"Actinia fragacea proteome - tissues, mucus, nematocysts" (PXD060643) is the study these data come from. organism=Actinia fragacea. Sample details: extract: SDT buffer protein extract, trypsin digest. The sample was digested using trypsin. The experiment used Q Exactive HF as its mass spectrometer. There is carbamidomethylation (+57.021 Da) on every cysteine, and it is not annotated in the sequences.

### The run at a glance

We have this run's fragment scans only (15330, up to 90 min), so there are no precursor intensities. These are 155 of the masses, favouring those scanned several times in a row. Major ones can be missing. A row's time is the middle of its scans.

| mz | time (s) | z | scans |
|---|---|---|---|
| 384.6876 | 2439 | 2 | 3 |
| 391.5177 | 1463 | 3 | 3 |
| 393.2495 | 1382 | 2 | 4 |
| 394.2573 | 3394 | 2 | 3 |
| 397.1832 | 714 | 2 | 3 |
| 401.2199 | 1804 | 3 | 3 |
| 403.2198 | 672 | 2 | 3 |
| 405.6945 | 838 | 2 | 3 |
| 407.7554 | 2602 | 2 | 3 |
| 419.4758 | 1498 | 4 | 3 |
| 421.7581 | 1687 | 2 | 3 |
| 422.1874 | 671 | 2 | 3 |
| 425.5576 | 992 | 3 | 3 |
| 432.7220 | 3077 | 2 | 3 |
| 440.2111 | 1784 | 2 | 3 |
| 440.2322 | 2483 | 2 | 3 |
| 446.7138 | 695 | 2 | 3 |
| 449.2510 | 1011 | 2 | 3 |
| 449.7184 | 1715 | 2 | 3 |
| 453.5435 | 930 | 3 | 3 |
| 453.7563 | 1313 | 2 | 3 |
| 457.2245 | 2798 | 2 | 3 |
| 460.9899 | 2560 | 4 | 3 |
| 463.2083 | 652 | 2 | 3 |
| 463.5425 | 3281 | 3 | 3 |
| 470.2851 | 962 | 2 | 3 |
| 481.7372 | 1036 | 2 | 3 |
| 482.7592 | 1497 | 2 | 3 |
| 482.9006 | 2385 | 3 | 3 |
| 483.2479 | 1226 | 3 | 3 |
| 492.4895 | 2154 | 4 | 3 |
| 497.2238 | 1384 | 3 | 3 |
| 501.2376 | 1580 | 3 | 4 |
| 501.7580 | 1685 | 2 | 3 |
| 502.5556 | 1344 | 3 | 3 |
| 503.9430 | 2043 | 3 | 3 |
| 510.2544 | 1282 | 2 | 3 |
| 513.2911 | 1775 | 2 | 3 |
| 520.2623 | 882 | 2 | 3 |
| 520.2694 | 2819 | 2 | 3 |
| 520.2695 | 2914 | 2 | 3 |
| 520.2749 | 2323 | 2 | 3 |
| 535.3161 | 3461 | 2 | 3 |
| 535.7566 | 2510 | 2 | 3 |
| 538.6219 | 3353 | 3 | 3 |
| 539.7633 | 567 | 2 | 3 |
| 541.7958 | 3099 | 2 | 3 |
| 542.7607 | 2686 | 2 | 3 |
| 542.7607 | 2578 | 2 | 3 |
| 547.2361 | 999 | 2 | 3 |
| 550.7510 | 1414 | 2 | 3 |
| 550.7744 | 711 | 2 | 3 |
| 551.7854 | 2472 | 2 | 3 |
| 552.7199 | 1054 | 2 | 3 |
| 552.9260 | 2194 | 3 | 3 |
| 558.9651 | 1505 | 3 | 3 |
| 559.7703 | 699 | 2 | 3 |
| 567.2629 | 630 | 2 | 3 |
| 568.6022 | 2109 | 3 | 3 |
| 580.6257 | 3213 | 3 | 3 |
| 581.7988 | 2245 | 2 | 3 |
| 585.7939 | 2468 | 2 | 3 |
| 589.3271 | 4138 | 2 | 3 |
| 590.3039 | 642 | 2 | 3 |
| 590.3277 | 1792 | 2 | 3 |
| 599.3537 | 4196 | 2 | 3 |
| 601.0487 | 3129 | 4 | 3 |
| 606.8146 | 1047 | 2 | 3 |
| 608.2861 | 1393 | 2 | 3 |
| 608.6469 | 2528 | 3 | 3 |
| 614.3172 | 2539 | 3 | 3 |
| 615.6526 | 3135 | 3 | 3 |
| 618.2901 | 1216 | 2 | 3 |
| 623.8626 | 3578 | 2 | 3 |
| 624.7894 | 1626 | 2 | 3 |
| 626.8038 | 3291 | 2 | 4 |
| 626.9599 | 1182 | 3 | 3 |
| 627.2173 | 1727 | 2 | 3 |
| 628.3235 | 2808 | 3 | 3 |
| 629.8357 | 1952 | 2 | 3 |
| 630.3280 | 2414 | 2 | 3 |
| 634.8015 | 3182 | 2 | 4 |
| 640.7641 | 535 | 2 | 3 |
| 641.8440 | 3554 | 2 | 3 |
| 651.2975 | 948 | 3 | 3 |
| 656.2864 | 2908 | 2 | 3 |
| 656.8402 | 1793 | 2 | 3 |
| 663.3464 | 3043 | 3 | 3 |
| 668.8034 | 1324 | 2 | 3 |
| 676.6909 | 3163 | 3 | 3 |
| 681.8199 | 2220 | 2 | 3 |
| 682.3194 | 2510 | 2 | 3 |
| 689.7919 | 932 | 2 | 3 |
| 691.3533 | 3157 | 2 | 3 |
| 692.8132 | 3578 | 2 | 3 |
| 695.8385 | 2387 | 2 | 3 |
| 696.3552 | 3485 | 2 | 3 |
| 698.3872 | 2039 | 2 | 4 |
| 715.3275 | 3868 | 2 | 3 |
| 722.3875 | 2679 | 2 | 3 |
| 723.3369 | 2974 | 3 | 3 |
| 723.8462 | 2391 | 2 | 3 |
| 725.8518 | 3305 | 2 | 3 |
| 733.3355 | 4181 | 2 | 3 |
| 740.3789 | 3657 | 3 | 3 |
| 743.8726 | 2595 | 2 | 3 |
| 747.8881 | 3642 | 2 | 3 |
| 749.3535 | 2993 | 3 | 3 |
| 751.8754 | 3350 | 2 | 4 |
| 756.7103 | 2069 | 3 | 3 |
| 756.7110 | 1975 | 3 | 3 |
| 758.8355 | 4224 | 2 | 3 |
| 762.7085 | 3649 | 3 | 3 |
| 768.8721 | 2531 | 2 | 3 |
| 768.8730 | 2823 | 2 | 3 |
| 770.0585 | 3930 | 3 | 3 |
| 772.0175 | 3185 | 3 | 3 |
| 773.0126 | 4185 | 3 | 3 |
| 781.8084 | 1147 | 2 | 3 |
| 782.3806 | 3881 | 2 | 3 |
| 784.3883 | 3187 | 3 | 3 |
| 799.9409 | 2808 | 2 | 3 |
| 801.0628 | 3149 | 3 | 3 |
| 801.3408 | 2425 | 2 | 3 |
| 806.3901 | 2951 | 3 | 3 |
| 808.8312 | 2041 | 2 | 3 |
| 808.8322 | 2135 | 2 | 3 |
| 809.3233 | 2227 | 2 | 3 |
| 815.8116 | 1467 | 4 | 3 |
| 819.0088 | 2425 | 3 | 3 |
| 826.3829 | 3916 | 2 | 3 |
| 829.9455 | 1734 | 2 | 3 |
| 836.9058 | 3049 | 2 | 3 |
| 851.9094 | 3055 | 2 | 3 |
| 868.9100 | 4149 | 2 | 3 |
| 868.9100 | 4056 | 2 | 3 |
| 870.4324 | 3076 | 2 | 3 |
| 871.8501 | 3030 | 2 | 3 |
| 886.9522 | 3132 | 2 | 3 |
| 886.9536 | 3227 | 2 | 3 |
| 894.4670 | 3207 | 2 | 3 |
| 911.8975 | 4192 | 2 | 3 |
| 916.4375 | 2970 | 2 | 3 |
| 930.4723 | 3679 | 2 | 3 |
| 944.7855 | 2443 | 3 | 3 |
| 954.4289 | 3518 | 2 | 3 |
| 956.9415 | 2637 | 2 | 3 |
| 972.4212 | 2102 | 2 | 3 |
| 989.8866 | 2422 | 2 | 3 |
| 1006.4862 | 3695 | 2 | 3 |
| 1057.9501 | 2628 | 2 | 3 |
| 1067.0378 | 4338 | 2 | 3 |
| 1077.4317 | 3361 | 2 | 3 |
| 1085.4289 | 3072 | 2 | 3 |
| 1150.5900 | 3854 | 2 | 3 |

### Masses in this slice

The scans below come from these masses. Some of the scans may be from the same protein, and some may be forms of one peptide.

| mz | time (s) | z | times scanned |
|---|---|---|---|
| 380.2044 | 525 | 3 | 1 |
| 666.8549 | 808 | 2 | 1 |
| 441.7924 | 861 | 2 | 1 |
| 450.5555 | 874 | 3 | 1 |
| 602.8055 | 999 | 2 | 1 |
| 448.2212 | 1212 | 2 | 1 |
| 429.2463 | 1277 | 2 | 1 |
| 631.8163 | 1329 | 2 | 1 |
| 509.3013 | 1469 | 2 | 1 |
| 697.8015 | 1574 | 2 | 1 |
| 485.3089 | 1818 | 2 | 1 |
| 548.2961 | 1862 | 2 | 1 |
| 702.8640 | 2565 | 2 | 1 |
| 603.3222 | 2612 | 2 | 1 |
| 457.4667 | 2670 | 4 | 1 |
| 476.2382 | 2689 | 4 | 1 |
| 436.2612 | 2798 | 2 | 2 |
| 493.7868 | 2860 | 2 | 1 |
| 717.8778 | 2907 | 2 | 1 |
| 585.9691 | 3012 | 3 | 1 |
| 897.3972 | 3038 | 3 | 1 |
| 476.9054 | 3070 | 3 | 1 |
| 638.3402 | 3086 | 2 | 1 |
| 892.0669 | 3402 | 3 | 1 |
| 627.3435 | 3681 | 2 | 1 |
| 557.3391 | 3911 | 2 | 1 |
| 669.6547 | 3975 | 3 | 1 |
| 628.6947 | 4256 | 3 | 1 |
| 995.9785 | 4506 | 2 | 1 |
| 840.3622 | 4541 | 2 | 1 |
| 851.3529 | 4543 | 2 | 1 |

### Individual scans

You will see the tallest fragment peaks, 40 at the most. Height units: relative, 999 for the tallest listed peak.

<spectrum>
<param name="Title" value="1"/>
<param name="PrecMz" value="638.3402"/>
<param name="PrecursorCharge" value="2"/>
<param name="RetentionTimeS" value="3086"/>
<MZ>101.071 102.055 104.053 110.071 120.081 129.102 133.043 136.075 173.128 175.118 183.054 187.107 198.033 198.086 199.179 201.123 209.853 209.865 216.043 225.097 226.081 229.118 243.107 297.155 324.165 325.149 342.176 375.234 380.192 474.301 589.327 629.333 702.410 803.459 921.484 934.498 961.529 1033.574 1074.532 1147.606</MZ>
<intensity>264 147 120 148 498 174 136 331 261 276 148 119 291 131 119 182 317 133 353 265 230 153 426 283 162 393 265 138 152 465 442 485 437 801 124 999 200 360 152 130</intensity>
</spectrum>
Peak identities: 101.071 is a1, 104.053 is imm. M, 173.128 is internal LS-CO, 175.118 is y1, 201.123 is internal LS, 225.097 is b2-H2O, 226.081 is b2-NH3, 229.118 is internal ID, 243.107 is b2, 324.165 is b3-H2O, 325.149 is b3-NH3, 342.176 is b3, 375.234 is y3, 474.301 is y4, 589.327 is y5, 629.333 is parent-H2O++, 702.410 is y6, 803.459 is y7, 934.498 is y8, 1033.574 is y9, 1147.606 is y10
Ranking:
1. QNVMTIDVLSR 99%

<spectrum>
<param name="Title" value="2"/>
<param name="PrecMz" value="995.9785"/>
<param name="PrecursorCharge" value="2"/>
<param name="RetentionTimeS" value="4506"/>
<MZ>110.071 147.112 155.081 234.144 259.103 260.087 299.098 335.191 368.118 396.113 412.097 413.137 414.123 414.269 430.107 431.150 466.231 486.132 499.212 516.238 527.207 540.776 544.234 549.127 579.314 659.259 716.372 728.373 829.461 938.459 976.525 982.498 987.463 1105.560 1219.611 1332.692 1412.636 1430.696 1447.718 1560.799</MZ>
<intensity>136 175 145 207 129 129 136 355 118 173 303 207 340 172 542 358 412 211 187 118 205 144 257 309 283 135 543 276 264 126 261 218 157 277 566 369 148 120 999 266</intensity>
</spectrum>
Peak identities: 110.071 is imm. H, 147.112 is y1, 234.144 is y2, 259.103 is internal SGN, 260.087 is b3, 299.098 is b4-H2O, 335.191 is y3, 413.137 is b5-H2O, 414.123 is b5-NH3, 431.150 is b5, 466.231 is y4, 516.238 is a6, 527.207 is b6-NH3, 544.234 is b6, 579.314 is y5, 659.259 is b7, 716.372 is y6, 829.461 is y7, 938.459 is y17++, 976.525 is y8, 987.463 is parent-NH3++, 1105.560 is y9, 1219.611 is y10, 1332.692 is y11, 1412.636 is b13, 1430.696 is y12-NH3, 1447.718 is y12, 1560.799 is y13
Ranking:
1. DGSGNIDLNEFLHLMTSK 99%

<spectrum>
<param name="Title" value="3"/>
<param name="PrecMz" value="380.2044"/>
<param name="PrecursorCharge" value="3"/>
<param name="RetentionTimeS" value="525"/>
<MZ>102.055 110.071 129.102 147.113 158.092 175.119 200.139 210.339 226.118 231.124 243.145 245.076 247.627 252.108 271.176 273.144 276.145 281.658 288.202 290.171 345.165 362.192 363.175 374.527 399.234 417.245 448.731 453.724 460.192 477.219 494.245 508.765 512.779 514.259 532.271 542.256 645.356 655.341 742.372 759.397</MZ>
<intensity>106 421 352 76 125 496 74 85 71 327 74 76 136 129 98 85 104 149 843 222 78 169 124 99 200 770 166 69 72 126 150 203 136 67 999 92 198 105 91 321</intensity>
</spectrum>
Peak identities: 102.055 is imm. E, 110.071 is imm. H, 158.092 is y1-NH3, 175.119 is y1, 226.118 is b2-NH3, 243.145 is b2, 245.076 is internal DE, 247.627 is b4++, 252.108 is internal HN, 271.176 is y2-NH3, 288.202 is y2, 362.192 is b3-H2O, 363.175 is b3-NH3, 374.527 is parent-NH3+++, 399.234 is y3-H2O, 417.245 is y3, 448.731 is y7++, 477.219 is b4-NH3, 494.245 is b4, 512.779 is y8++, 514.259 is y4-H2O, 532.271 is y4, 645.356 is y5, 742.372 is y6-NH3, 759.397 is y6
Ranking:
1. NKHNLDEIR 99%

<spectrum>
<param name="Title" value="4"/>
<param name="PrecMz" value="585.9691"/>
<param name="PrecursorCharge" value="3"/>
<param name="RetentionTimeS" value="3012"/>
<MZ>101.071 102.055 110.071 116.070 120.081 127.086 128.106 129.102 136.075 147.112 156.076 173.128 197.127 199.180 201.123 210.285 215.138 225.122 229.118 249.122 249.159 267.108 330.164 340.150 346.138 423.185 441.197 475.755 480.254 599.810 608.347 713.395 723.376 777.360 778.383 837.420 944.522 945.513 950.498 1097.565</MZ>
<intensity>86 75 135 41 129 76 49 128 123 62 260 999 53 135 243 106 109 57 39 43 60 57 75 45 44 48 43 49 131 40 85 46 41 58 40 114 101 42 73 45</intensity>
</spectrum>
Peak identities: 101.071 is imm. Q, 102.055 is imm. E, 110.071 is imm. H, 120.081 is imm. F, 156.076 is y1, 173.128 is a2, 197.127 is internal PV, 201.123 is b2, 229.118 is internal VE, 249.122 is internal TF, 267.108 is y2-NH3, 330.164 is b3, 475.755 is y8++, 480.254 is y4, 599.810 is y10++, 608.347 is y5, 723.376 is y6, 778.383 is y13++, 837.420 is y7, 950.498 is y8, 1097.565 is y9
Ranking:
1. TVELDTFLNDKPVQH 99%

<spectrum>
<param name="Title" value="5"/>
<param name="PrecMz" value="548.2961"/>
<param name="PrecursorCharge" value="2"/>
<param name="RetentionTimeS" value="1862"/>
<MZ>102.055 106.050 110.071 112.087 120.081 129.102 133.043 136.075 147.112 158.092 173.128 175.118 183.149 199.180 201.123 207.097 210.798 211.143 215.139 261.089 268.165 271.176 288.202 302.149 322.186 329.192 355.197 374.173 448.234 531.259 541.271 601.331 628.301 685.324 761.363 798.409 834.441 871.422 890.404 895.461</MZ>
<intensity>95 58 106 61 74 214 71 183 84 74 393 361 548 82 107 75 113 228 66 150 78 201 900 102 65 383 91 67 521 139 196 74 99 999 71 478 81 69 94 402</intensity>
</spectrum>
Peak identities: 112.087 is imm. R-NH3, 158.092 is y1-NH3, 173.128 is a2, 175.118 is y1, 183.149 is internal LP-CO, 201.123 is b2, 211.143 is internal LP, 268.165 is internal PLG, 329.192 is y3, 355.197 is internal PLGS, 448.234 is y9++, 541.271 is y5, 628.301 is y6, 685.324 is y7, 798.409 is y8, 895.461 is y9
Ranking:
1. SLPLGSPDGPR 99%

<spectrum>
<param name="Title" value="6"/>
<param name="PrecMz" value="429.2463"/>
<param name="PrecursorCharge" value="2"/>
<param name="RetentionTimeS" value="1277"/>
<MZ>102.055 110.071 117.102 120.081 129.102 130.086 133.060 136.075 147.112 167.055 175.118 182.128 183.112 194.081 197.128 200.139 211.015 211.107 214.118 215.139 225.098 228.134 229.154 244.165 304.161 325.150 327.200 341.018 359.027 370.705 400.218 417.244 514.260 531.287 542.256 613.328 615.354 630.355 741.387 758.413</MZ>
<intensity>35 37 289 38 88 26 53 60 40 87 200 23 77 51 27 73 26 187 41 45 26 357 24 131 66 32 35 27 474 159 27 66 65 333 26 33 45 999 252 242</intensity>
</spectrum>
Peak identities: 102.055 is imm. E, 175.118 is y1, 200.139 is a2, 211.107 is b2-NH3, 214.118 is internal VN, 228.134 is b2, 304.161 is y2, 327.200 is b3, 370.705 is y6-H2O++, 400.218 is y3-NH3, 417.244 is y3, 514.260 is y4-NH3, 531.287 is y4, 613.328 is y5-NH3, 630.355 is y5, 741.387 is y6-NH3, 758.413 is y6
Ranking:
1. VQVNLER 99%

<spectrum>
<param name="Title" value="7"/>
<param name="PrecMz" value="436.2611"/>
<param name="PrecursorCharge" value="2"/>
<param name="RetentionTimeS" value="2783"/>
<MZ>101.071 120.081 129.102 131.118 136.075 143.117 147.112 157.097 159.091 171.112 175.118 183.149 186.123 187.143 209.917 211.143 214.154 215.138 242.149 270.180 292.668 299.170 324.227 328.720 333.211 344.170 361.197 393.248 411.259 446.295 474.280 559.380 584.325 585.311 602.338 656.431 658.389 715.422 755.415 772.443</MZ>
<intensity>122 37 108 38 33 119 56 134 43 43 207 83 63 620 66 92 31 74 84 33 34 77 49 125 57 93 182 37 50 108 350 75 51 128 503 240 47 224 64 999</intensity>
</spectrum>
Peak identities: 101.071 is imm. Q, 129.102 is a2, 143.117 is internal GL-CO, 157.097 is b2, 159.091 is imm. W, 171.112 is internal GL, 175.118 is y1, 214.154 is internal LQ-CO, 242.149 is internal LQ, 270.180 is b3, 299.170 is internal GLQ, 344.170 is y2-NH3, 361.197 is y2, 474.280 is y3, 584.325 is y4-H2O, 585.311 is y4-NH3, 602.338 is y4, 715.422 is y5, 755.415 is y6-NH3, 772.443 is y6
Ranking:
1. VGLQIWR 75%
2. VGIQIWR 20%
The sequence fits with Ile and with Leu.

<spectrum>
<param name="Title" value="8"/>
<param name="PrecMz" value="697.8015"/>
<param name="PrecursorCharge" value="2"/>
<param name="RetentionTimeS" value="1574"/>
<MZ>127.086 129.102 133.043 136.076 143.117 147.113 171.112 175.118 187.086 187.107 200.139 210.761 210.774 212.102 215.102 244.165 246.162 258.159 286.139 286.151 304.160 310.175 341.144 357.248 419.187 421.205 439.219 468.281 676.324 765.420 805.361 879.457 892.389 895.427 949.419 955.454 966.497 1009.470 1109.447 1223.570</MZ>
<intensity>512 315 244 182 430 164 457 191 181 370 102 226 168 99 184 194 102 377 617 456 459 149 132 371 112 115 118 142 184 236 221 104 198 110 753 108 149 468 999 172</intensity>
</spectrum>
Peak identities: 133.043 is imm. C(cam), 175.118 is y1, 258.159 is a2, 286.151 is b2, 304.160 is y2, 419.187 is y3, 676.324 is y6, 805.361 is y7, 892.389 is y8, 949.419 is y9, 1109.447 is y10
Ranking:
1. VWCGSEASVDER 99%

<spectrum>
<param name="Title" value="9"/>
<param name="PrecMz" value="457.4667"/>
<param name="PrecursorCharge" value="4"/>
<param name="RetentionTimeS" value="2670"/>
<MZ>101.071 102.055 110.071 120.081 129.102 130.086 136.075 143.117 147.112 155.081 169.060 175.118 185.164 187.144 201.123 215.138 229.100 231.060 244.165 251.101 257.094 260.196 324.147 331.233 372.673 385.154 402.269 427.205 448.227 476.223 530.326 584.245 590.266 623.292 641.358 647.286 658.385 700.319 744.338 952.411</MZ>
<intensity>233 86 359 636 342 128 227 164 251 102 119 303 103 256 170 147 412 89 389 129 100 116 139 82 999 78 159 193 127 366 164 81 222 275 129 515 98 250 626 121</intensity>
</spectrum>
Peak identities: 102.055 is a1, 110.071 is imm. H, 120.081 is imm. F, 136.075 is imm. Y, 155.081 is internal PG, 169.060 is b2-H2O, 175.118 is y1, 231.060 is internal DD, 324.147 is y5++, 372.673 is y6++, 427.205 is y3, 476.223 is b5-H2O, 590.266 is y4, 623.292 is b6-H2O, 647.286 is y5, 744.338 is y6, 952.411 is b9-H2O
Ranking:
1. EGGIHFVDDLPGYHDR 90%

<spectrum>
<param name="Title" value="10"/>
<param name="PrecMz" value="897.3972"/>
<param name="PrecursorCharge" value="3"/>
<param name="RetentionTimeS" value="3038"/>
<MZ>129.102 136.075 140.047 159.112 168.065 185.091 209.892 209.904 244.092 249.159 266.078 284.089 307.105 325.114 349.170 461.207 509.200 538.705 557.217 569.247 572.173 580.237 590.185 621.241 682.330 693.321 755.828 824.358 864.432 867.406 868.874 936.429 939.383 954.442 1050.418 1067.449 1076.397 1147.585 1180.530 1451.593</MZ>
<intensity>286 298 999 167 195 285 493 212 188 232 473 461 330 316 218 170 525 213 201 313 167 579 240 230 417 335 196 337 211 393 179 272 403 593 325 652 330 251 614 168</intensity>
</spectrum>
Peak identities: 129.102 is y1-H2O, 185.091 is internal SP, 244.092 is internal DQ, 349.170 is y3, 509.200 is y4, 557.217 is internal PSDQE, 569.247 is b5, 580.237 is y5, 682.330 is b6, 693.321 is y6, 755.828 is b14++, 824.358 is y7, 867.406 is b8, 868.874 is y15++, 936.429 is b9-H2O, 939.383 is y8, 954.442 is b9, 1050.418 is y9-NH3, 1067.449 is y9, 1180.530 is y10
Ranking:
1. NVM[Oxidation]HALGQSPSDQEIQDMIACSDK 99%

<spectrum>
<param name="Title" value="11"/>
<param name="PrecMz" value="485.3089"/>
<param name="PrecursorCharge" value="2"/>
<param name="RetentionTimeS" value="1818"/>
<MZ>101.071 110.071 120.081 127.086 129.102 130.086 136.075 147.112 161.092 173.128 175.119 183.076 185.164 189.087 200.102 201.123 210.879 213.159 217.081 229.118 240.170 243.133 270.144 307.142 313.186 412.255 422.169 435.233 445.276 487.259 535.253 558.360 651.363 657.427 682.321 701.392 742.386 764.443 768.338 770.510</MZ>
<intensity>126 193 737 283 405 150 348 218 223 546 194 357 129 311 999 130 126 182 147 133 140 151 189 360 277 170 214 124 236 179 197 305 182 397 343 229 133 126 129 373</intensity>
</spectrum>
Peak identities: 101.071 is imm. Q, 129.102 is y1-H2O, 130.086 is y1-NH3, 147.112 is y1, 183.076 is b2-NH3, 200.102 is b2, 313.186 is b3, 412.255 is b4, 445.276 is y4, 558.360 is y5, 657.427 is y6, 770.510 is y7
Ranking:
1. AQIVIAQVK 99%

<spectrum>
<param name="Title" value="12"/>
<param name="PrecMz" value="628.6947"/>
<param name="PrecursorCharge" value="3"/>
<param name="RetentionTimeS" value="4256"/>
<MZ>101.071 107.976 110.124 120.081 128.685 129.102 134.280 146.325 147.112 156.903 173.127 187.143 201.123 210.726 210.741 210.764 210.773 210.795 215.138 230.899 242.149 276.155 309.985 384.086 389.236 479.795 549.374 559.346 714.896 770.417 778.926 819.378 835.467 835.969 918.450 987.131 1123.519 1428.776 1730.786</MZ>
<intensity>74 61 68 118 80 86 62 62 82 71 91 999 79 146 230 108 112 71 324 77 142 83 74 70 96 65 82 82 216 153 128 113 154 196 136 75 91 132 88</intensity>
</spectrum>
Peak identities: 101.071 is imm. Q, 129.102 is y1-H2O, 147.112 is y1, 187.143 is a2, 215.138 is b2, 242.149 is internal LQ, 276.155 is y2, 389.236 is y3, 559.346 is y5, 714.896 is y13++, 770.417 is y14-NH3++, 778.926 is y14++, 835.467 is y15++, 835.969 is y15++ 13C, 1428.776 is y13
Ranking:
1. TILQADEVDKIVAVIEK 90%

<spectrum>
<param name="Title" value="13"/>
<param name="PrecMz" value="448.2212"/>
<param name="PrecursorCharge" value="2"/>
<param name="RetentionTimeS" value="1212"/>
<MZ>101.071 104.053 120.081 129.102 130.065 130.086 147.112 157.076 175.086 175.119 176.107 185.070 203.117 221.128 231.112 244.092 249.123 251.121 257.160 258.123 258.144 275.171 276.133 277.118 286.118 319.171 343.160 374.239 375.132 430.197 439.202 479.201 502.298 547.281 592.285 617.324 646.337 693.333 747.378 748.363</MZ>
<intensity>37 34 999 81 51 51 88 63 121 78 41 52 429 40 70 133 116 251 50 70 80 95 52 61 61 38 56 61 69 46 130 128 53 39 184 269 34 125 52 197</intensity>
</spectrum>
Peak identities: 101.071 is imm. Q, 104.053 is imm. M, 120.081 is imm. F, 129.102 is y1-H2O, 130.086 is y1-NH3, 147.112 is y1, 244.092 is internal DQ, 251.121 is a2, 374.239 is y3, 375.132 is internal MDQ, 502.298 is y4, 617.324 is y5, 748.363 is y6
Ranking:
1. FMDQNIK 99%

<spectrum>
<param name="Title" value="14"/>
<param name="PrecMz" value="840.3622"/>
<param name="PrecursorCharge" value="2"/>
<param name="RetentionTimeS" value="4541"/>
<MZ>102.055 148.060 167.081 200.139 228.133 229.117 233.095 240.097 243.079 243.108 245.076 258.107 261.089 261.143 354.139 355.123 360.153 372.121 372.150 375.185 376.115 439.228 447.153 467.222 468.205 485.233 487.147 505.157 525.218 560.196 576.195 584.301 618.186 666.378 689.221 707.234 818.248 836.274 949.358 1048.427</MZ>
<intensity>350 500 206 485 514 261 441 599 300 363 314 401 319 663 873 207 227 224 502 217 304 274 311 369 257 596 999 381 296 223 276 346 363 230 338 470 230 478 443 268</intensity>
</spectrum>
Peak identities: 102.055 is a1, 148.060 is y1, 200.139 is internal NL-CO, 228.133 is internal NL, 229.117 is internal VE, 233.095 is a2, 240.097 is internal EQ-H2O, 243.079 is b2-H2O, 243.108 is internal QN, 245.076 is internal ED, 258.107 is internal EQ, 261.089 is b2, 261.143 is y2, 354.139 is internal EQN-H2O, 372.121 is b3-H2O, 372.150 is internal EQN, 375.185 is y3, 376.115 is internal MED, 447.153 is internal EDMA, 485.233 is y4-H2O, 487.147 is b4-H2O, 505.157 is b4, 618.186 is b5-H2O, 689.221 is b6-H2O, 707.234 is b6, 836.274 is b7, 949.358 is b8, 1048.427 is b9
Ranking:
1. EMEDMAELVEQNLE 99%

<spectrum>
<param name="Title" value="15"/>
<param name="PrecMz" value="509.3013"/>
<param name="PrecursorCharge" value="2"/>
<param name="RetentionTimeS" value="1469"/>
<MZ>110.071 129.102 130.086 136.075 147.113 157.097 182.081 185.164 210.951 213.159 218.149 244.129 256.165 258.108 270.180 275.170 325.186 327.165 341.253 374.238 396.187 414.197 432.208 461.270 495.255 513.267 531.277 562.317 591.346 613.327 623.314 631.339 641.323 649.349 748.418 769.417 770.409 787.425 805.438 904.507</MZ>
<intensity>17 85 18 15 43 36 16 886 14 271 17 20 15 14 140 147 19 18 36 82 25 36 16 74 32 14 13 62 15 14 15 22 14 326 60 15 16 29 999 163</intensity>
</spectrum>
Peak identities: 129.102 is y1-H2O, 130.086 is y1-NH3, 147.113 is y1, 157.097 is internal VG, 185.164 is a2, 213.159 is b2, 218.149 is y2, 244.129 is internal GVS, 256.165 is internal VGV, 270.180 is b3, 275.170 is y3, 374.238 is y4, 461.270 is y5, 562.317 is y6, 631.339 is y7-H2O, 649.349 is y7, 748.418 is y8, 787.425 is y9-H2O, 805.438 is y9, 904.507 is y10
Ranking:
1. IVGVSTSVGAK 99%

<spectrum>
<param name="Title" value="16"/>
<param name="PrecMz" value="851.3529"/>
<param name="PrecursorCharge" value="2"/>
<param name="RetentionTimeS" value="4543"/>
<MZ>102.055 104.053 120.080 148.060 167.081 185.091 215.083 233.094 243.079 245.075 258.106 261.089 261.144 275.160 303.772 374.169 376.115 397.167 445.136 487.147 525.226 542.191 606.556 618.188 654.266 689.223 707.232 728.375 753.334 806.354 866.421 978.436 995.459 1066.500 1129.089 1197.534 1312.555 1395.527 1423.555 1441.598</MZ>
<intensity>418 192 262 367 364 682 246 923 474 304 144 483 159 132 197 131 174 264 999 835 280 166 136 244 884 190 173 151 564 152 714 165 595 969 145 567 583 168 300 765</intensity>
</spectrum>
Peak identities: -
Ranking: unidentified

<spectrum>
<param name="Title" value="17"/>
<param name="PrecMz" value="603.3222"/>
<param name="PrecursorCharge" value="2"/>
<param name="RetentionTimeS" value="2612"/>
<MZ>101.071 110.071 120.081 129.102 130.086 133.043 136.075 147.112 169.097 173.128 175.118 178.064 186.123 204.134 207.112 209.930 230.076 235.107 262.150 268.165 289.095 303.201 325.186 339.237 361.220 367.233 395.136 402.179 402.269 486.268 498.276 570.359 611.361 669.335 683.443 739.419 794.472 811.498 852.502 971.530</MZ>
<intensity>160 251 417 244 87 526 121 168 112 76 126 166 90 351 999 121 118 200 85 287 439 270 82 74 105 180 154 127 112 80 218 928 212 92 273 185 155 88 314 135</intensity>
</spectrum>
Peak identities: 101.071 is imm. Q, 120.081 is imm. F, 129.102 is y1-H2O, 130.086 is y1-NH3, 133.043 is imm. C(cam), 147.112 is y1, 169.097 is internal PA, 186.123 is y2-H2O, 204.134 is y2, 207.112 is a2, 235.107 is b2, 268.165 is internal PAV, 289.095 is internal CQ, 303.201 is y3, 367.233 is internal PAVV, 395.136 is b3, 402.179 is internal CQL, 402.269 is y4, 486.268 is y9++, 570.359 is y6, 683.443 is y7, 794.472 is y8-NH3, 811.498 is y8, 971.530 is y9
Ranking:
1. SFCQLPAVVGK 99%

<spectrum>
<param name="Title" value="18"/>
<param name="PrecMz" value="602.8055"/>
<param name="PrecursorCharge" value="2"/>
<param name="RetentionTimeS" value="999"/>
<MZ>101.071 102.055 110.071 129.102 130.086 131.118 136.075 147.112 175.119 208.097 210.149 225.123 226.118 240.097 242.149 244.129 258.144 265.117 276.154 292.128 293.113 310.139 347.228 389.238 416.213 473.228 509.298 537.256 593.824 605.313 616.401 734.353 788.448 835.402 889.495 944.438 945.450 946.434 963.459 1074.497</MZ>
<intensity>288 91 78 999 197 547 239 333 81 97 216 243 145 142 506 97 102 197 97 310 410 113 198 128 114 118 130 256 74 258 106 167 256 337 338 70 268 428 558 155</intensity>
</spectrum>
Peak identities: 101.071 is imm. Q, 102.055 is imm. E, 129.102 is y1-H2O, 130.086 is y1-NH3, 147.112 is y1, 225.123 is b2-NH3, 242.149 is b2, 258.144 is y2-H2O, 276.154 is y2, 389.238 is y3, 473.228 is y8-H2O++, 537.256 is y9-H2O++, 605.313 is y5, 734.353 is y6, 835.402 is y7, 945.450 is y8-H2O, 946.434 is y8-NH3, 963.459 is y8, 1074.497 is y9-NH3
Ranking:
1. LQQTESELEK 99%
Probably mixed in: ADKTGDGVITVK (2+), giving 347.228 is y3, 416.213 is b4, 616.401 is y6, 788.448 is y8, 889.495 is y9

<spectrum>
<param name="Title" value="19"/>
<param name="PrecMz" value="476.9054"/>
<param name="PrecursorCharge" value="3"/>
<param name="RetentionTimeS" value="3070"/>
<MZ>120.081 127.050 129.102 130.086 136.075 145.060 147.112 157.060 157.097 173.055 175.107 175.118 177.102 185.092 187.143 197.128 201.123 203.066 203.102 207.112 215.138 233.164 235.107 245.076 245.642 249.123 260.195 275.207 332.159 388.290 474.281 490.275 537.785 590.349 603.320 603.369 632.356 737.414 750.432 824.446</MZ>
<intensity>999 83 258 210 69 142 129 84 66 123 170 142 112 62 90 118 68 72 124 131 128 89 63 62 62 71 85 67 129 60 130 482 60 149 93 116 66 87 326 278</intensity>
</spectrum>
Peak identities: 120.081 is imm. F, 129.102 is y1-H2O, 130.086 is y1-NH3, 145.060 is a2, 147.112 is y1, 173.055 is b2, 275.207 is y2, 388.290 is y3, 590.349 is y5, 737.414 is y6, 824.446 is y7
Ranking:
1. DGDGFISFSDLKK 99%

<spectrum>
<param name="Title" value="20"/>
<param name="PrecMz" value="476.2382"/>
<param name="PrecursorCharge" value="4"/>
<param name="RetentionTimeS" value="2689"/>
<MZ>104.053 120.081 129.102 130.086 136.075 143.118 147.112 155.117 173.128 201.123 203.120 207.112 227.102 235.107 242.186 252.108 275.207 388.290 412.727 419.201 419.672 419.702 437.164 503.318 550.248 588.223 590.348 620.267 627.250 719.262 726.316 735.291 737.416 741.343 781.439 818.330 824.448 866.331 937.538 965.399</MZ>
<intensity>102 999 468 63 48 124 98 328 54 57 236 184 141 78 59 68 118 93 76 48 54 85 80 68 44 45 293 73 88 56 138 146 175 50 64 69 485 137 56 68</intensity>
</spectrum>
Relative to scan 19, the neutral mass is about 473.23 Da heavier. Shared peaks include that scan's y1, y2, y3, y5, y6 and y7.
Peak identities: 104.053 is imm. M, 120.081 is imm. F, 129.102 is y1-H2O, 130.086 is y1-NH3, 147.112 is y1, 173.128 is internal IS-CO, 201.123 is internal IS, 203.120 is a2, 207.112 is internal SF-CO, 235.107 is internal SF, 242.186 is internal LK, 275.207 is y2, 388.290 is y3, 412.727 is y7++, 437.164 is internal SFSD, 503.318 is y4, 590.348 is y5, 737.416 is y6, 818.330 is b8, 824.448 is y7, 937.538 is y8, 965.399 is b9
Ranking:
1. VMDKDGDGFISFSDLKK 99%

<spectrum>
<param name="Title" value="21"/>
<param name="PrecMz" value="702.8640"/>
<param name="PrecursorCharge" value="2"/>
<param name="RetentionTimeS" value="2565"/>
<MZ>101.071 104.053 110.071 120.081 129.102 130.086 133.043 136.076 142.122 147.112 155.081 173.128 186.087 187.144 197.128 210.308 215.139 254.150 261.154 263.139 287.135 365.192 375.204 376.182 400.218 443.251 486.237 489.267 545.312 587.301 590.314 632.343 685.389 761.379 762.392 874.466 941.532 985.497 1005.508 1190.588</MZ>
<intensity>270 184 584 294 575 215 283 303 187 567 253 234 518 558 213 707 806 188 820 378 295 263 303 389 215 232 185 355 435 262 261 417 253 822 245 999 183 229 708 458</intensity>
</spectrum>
Peak identities: 101.071 is imm. Q, 104.053 is imm. M, 129.102 is y1-H2O, 130.086 is y1-NH3, 147.112 is y1, 186.087 is internal GQ, 187.144 is a2, 197.128 is b2-H2O, 215.139 is b2, 254.150 is b3-H2O, 287.135 is internal TGQ, 400.218 is b4, 545.312 is y5, 632.343 is y6, 761.379 is y7, 874.466 is y8, 1005.508 is y9, 1190.588 is y11
Ranking:
1. LTGQMLESPAMVK 99%

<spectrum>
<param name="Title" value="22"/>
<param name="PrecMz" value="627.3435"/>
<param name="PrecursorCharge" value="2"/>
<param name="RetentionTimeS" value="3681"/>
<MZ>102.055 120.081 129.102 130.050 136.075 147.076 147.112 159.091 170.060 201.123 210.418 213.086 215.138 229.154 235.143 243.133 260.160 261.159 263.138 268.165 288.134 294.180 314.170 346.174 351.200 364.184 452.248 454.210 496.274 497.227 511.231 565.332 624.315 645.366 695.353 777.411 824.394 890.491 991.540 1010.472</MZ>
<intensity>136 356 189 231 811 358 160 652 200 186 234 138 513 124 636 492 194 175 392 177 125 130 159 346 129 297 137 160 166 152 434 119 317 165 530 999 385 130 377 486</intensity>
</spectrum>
Peak identities: 102.055 is imm. E, 120.081 is imm. F, 129.102 is y1-H2O, 136.075 is imm. Y, 147.112 is y1, 201.123 is internal VT, 215.138 is internal TL, 235.143 is a2, 263.138 is b2, 346.174 is b3-H2O, 351.200 is y3, 364.184 is b3, 452.248 is y4, 496.274 is y9++, 777.411 is y7, 890.491 is y8, 991.540 is y9
Ranking:
1. VYTLPEVTFGK 99%

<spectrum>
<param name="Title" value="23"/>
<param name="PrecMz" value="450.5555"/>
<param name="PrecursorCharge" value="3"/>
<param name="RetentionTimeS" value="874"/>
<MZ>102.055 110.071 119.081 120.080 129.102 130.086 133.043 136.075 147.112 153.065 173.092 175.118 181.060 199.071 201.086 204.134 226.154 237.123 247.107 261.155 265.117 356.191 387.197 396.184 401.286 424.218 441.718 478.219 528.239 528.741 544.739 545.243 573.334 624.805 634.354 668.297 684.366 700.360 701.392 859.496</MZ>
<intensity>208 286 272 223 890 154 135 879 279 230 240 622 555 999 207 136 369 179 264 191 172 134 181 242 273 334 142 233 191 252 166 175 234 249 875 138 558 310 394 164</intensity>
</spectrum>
Peak identities: 129.102 is y1-H2O, 130.086 is y1-NH3, 133.043 is imm. C(cam), 136.075 is imm. Y, 147.112 is y1, 204.134 is y2, 261.155 is y3, 424.218 is y4, 624.805 is y11++, 634.354 is y6, 859.496 is y8
Ranking:
1. TCDNPKPLYGGK 99%

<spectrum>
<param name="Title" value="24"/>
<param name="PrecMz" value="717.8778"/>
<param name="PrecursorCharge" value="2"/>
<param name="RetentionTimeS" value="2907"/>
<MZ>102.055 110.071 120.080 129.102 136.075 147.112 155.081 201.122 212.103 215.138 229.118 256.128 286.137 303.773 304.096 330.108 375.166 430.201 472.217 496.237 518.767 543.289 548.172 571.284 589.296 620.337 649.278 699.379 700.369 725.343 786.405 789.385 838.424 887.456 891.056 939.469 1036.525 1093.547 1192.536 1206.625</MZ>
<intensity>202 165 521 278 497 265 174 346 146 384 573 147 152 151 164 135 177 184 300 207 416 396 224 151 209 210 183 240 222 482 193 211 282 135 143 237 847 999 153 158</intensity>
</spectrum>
Peak identities: 102.055 is imm. E, 129.102 is y1-H2O, 136.075 is imm. Y, 147.112 is y1, 155.081 is internal GP, 201.122 is a2, 215.138 is internal TL, 229.118 is b2, 256.128 is internal GPT, 286.137 is internal DLG, 496.237 is y4, 518.767 is y9++, 725.343 is y6, 838.424 is y7, 939.469 is y8, 1036.525 is y9, 1093.547 is y10, 1206.625 is y11
Ranking:
1. LDLGPTLTQEGYK 99%

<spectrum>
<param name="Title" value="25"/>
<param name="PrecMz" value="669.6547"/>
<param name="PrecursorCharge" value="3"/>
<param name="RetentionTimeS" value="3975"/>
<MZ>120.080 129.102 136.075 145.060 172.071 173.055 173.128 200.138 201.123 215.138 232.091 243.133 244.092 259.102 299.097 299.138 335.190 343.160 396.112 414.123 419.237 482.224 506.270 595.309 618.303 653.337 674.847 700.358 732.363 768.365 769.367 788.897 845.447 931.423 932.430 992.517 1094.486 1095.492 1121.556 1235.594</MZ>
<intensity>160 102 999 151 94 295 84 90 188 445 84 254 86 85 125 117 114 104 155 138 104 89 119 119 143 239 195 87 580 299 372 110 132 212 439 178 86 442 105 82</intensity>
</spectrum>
Relative to scan 2, this peptide measures about 16.00 Da heavier. The peaks in common include scan 2's y3. Moved by the same mass: that scan's y4 to 482.224, y5 to 595.309, y6 to 732.363, y7 to 845.447, y8 to 992.517.
Peak identities: 120.080 is imm. F, 129.102 is y1-H2O, 145.060 is a2, 173.055 is b2, 232.091 is a3, 259.102 is internal SGN, 299.097 is b4-H2O, 335.190 is y3, 343.160 is internal NID, 414.123 is b5-NH3, 482.224 is y4, 595.309 is y5, 618.303 is y10++, 674.847 is y11++, 732.363 is y6, 788.897 is y13++, 845.447 is y7, 992.517 is y8, 1121.556 is y9, 1235.594 is y10
Ranking:
1. DGSGNIDLNEFLHLM[Oxidation]TSK 99%

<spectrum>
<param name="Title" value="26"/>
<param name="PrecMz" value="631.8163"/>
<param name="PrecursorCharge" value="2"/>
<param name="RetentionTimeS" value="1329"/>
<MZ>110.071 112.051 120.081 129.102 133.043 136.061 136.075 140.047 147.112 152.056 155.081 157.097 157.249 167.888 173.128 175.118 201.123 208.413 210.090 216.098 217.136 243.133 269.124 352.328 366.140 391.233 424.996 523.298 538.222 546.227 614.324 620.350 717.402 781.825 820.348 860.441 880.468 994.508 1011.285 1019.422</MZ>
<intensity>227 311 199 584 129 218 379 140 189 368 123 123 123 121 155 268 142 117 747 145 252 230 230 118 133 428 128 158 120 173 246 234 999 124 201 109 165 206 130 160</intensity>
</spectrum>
Peak identities: 136.075 is imm. Y, 175.118 is y1, 269.124 is b3, 366.140 is b4-NH3, 523.298 is y5, 546.227 is b5, 620.350 is y6, 717.402 is y7, 880.468 is y8, 994.508 is y9
Ranking:
1. NPGNYPPPGPPR 99%

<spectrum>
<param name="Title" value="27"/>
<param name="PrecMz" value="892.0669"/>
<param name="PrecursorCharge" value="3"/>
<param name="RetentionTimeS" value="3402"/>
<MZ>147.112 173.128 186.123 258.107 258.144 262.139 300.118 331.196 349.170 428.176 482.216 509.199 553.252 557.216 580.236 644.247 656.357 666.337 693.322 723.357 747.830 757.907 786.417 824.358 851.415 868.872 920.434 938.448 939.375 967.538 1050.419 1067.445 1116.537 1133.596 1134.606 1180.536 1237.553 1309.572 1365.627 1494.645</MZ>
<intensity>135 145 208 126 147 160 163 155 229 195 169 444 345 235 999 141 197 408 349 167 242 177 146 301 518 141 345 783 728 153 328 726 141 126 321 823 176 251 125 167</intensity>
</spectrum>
Compared with scan 10, the neutral mass is about 15.99 Da lighter. Shared peaks include that scan's y3, y4, y5, y6, y7, y9, y10 and y15++. Moved by the same mass, divided by the ion's charge: that scan's b5 to 553.252, b6 to 666.337, b8 to 851.415, b9 to 938.448, b14++ to 747.830.
Peak identities: 147.112 is y1, 186.123 is a2, 258.107 is internal QE, 262.139 is y2, 300.118 is internal PSD, 349.170 is y3, 428.176 is internal PSDQ, 482.216 is b4, 509.199 is y4, 553.252 is b5, 557.216 is internal PSDQE, 580.236 is y5, 666.337 is b6, 693.322 is y6, 723.357 is b7, 747.830 is b14++, 824.358 is y7, 851.415 is b8, 868.872 is y15++, 920.434 is b9-H2O, 938.448 is b9, 1050.419 is y9-NH3, 1067.445 is y9, 1180.536 is y10, 1237.553 is b12, 1309.572 is y11, 1365.627 is b13, 1494.645 is b14
Ranking:
1. NVMHALGQSPSDQEIQDMIACSDK 99%

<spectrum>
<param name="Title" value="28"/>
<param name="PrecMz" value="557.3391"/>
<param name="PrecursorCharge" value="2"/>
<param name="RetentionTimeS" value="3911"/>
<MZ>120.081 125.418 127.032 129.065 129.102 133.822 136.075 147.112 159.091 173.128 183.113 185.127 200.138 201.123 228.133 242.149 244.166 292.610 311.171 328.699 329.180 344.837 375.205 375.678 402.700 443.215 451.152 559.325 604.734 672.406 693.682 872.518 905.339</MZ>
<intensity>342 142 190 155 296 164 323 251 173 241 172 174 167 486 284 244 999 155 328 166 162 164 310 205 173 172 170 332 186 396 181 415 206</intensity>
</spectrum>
Peak identities: 129.065 is b2, 129.102 is y1-H2O, 147.112 is y1, 173.128 is internal LS-CO, 183.113 is internal LS-H2O, 185.127 is internal AL, 201.123 is internal LS, 242.149 is b3, 244.166 is y2, 311.171 is b4-H2O, 329.180 is b4, 375.205 is y3, 559.325 is y5, 672.406 is y6, 872.518 is y8
Ranking:
1. GALSILLAMPK 90%
2. GALSILIAMPK 5%
The sequence fits with Ile and with Leu.

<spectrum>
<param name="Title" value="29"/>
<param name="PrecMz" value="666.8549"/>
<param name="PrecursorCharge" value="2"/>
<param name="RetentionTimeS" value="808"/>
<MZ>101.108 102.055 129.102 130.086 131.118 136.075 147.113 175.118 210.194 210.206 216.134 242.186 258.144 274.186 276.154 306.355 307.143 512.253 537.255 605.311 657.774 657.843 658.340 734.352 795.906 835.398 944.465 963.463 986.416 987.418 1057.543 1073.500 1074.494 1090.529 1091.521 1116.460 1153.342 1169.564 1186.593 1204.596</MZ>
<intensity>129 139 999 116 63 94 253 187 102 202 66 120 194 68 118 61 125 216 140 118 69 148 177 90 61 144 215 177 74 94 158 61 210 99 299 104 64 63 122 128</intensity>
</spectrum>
Compared with scan 18, this peptide measures about 128.10 Da heavier. Recurring here: scan 18's y1, y2, y5, y6, y7 and y8.
Peak identities: 101.108 is a1, 102.055 is imm. E, 129.102 is y1-H2O, 130.086 is y1-NH3, 147.113 is y1, 242.186 is b2, 258.144 is y2-H2O, 276.154 is y2, 537.255 is y9-H2O++, 605.311 is y5, 657.843 is parent-H2O++, 658.340 is parent-NH3++, 734.352 is y6, 835.398 is y7, 944.465 is b8, 963.463 is y8, 1057.543 is b9, 1073.500 is y9-H2O, 1074.494 is y9-NH3, 1091.521 is y9, 1169.564 is b10-NH3, 1186.593 is b10, 1204.596 is y10
Ranking:
1. KLQQTESELEK 99%

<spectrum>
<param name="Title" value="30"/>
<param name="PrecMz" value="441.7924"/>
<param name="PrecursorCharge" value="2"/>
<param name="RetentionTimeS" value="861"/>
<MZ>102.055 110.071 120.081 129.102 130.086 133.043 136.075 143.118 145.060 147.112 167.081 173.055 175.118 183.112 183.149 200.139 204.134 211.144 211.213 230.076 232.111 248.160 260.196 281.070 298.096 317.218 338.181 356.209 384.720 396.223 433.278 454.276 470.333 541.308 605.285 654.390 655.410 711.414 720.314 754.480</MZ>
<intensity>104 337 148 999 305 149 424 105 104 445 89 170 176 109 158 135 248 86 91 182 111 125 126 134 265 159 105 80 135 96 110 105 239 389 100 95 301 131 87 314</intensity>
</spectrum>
Peak identities: 129.102 is y1-H2O, 130.086 is y1-NH3, 147.112 is y1, 211.144 is b2-NH3, 260.196 is y2, 396.223 is b4-NH3, 433.278 is parent-NH3++, 470.333 is y4, 655.410 is y6, 754.480 is y7
Ranking:
1. KVGQPLLK 99%

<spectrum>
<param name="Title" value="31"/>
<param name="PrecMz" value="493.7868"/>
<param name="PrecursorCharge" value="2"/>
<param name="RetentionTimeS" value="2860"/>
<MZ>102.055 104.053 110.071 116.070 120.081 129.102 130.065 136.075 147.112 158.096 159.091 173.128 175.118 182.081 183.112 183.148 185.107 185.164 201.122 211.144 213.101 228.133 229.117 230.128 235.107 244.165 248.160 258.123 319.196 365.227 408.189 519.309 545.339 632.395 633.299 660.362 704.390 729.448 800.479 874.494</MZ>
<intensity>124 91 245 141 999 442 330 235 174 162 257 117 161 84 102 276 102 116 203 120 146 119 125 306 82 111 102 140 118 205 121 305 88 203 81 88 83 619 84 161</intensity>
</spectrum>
Peak identities: 129.102 is y1-H2O, 147.112 is y1, 159.091 is imm. W, 230.128 is a2, 248.160 is y2, 258.123 is b2, 319.196 is y3, 365.227 is y7++, 519.309 is y5, 632.395 is y6, 729.448 is y7, 800.479 is y8
Ranking:
1. WAPLSLATK 99%

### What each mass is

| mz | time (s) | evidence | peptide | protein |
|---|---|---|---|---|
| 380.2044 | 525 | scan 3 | NKHNLDEIR | Calmodulin-like isoform X1 (A0A6P8J5S5) |
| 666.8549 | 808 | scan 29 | KLQQTESELEK | Tropomyosin-2-like (A0A6P8I3W1) |
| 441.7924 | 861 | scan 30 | KVGQPLLK | Retinal dehydrogenase 1-like (A0A6P8HH62) |
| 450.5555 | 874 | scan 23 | TCDNPKPLYGGK | Uncharacterized protein LOC116292757 (A0A6P8HHW8) |
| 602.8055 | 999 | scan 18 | LQQTESELEK | Tropomyosin-2-like (A0A6P8I3W1) |
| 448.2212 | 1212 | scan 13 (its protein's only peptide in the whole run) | FMDQNIK | Isoleucine--tRNA ligase, cytoplasmic (A0A6P8GZZ4) (rests on one peptide) |
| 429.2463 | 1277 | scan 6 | VQVNLER | Mucin-like protein (A0A6P8H454) |
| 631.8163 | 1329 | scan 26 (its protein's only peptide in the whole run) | NPGNYPPPGPPR | RNA helicase (A0A6P8HGB7) (rests on one peptide) |
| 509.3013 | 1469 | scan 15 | IVGVSTSVGAK | Uncharacterized protein LOC116287466 (A0A6P8H327) |
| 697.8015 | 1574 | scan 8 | VWCGSEASVDER | Gelsolin-like protein 1 isoform X1 (A0A6P8IE70) |
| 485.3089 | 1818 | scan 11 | AQIVIAQVK | Protein scribble homolog (A0A6P8HJ82) |
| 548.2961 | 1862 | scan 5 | SLPLGSPDGPR | Protein scribble homolog (A0A6P8HJ82) |
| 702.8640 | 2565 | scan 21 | LTGQMLESPAMVK | Protein LONG AFTER FAR-RED 3-like (A0A6P8I2F3) |
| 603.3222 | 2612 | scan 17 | SFCQLPAVVGK | Actinia tenebrosa protease inhibitors (A0A6P8HC43) |
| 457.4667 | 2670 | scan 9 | EGGIHFVDDLPGYHDR | Protein scribble homolog (A0A6P8HJ82) |
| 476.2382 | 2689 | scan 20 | VMDKDGDGFISFSDLKK | Calmodulin-like isoform X1 (A0A6P8J5S5) |
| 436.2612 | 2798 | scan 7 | VGLQIWR (I or L uncertain) | Gelsolin-like protein 1 isoform X1 (A0A6P8IE70) |
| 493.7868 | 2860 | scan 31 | WAPLSLATK | Protein LONG AFTER FAR-RED 3-like (A0A6P8I2F3) |
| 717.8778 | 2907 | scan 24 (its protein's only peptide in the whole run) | LDLGPTLTQEGYK | Glucosylceramidase (A0A6P8I1B8) (rests on one peptide) |
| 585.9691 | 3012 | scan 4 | TVELDTFLNDKPVQH | Gelsolin-like protein 1 isoform X1 (A0A6P8IE70) |
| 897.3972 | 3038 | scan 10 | NVM[Oxidation]HALGQSPSDQEIQDMIACSDK | Calmodulin-like isoform X1 (A0A6P8J5S5) |
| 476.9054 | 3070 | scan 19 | DGDGFISFSDLKK | Calmodulin-like isoform X1 (A0A6P8J5S5) |
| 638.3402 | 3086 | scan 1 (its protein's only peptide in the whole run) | QNVMTIDVLSR | Uncharacterized protein LOC116286868 (A0A6P8H988) (rests on one peptide) |
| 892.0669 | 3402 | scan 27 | NVMHALGQSPSDQEIQDMIACSDK | Calmodulin-like isoform X1 (A0A6P8J5S5) |
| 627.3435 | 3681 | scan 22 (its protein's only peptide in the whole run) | VYTLPEVTFGK | Alpha-dioxygenase 2-like (A0A6P8ISX8) (rests on one peptide) |
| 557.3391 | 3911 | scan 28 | GALSILLAMPK | Mucin-like protein (A0A6P8H454) |
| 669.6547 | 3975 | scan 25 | DGSGNIDLNEFLHLM[Oxidation]TSK | Calmodulin-like isoform X1 (A0A6P8J5S5) |
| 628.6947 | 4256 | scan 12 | TILQADEVDKIVAVIEK | Proteasome subunit alpha type (A0A6P8HEY4) |
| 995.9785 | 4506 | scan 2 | DGSGNIDLNEFLHLMTSK | Calmodulin-like isoform X1 (A0A6P8J5S5) |
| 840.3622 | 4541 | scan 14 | EMEDMAELVEQNLE | Tropomyosin-2-like (A0A6P8I3W1) |
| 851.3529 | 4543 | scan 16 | no label | - |

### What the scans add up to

- Scans 2, 3, 10, 19, 20, 25 and 27: 5 peptides of Calmodulin-like isoform X1 (LOC116309065, A0A6P8J5S5, Actinia tenebrosa). These scans cover residues 72-122 and 127-143 of its 185 residues.
- Scans 4, 7 and 8: 3 peptides of Gelsolin-like protein 1 isoform X1 (LOC116300252, A0A6P8IE70, Actinia tenebrosa). These scans cover residues 46-52, 114-128 and 321-332 of its 369 residues.
- Scans 5, 9 and 11: 3 peptides of Protein scribble homolog (LOC116293185, A0A6P8HJ82, Actinia tenebrosa). These scans cover residues 456-471, 1355-1363 and 1372-1382 of its 1408 residues.
- Scans 6 and 28: 2 peptides of Mucin-like protein (LOC116288478, A0A6P8H454, Actinia tenebrosa). These scans cover residues 301-307 and 363-373 of its 1135 residues.
- Scans 14, 18 and 29: 3 peptides of Tropomyosin-2-like (LOC116295717, A0A6P8I3W1, Actinia tenebrosa). These scans cover residues 134-144 and 239-252 of its 252 residues.
- Scans 21 and 31: 2 peptides of Protein LONG AFTER FAR-RED 3-like (LOC116297822, A0A6P8I2F3, Actinia tenebrosa). These scans cover residues 187-199 and 446-454 of its 570 residues.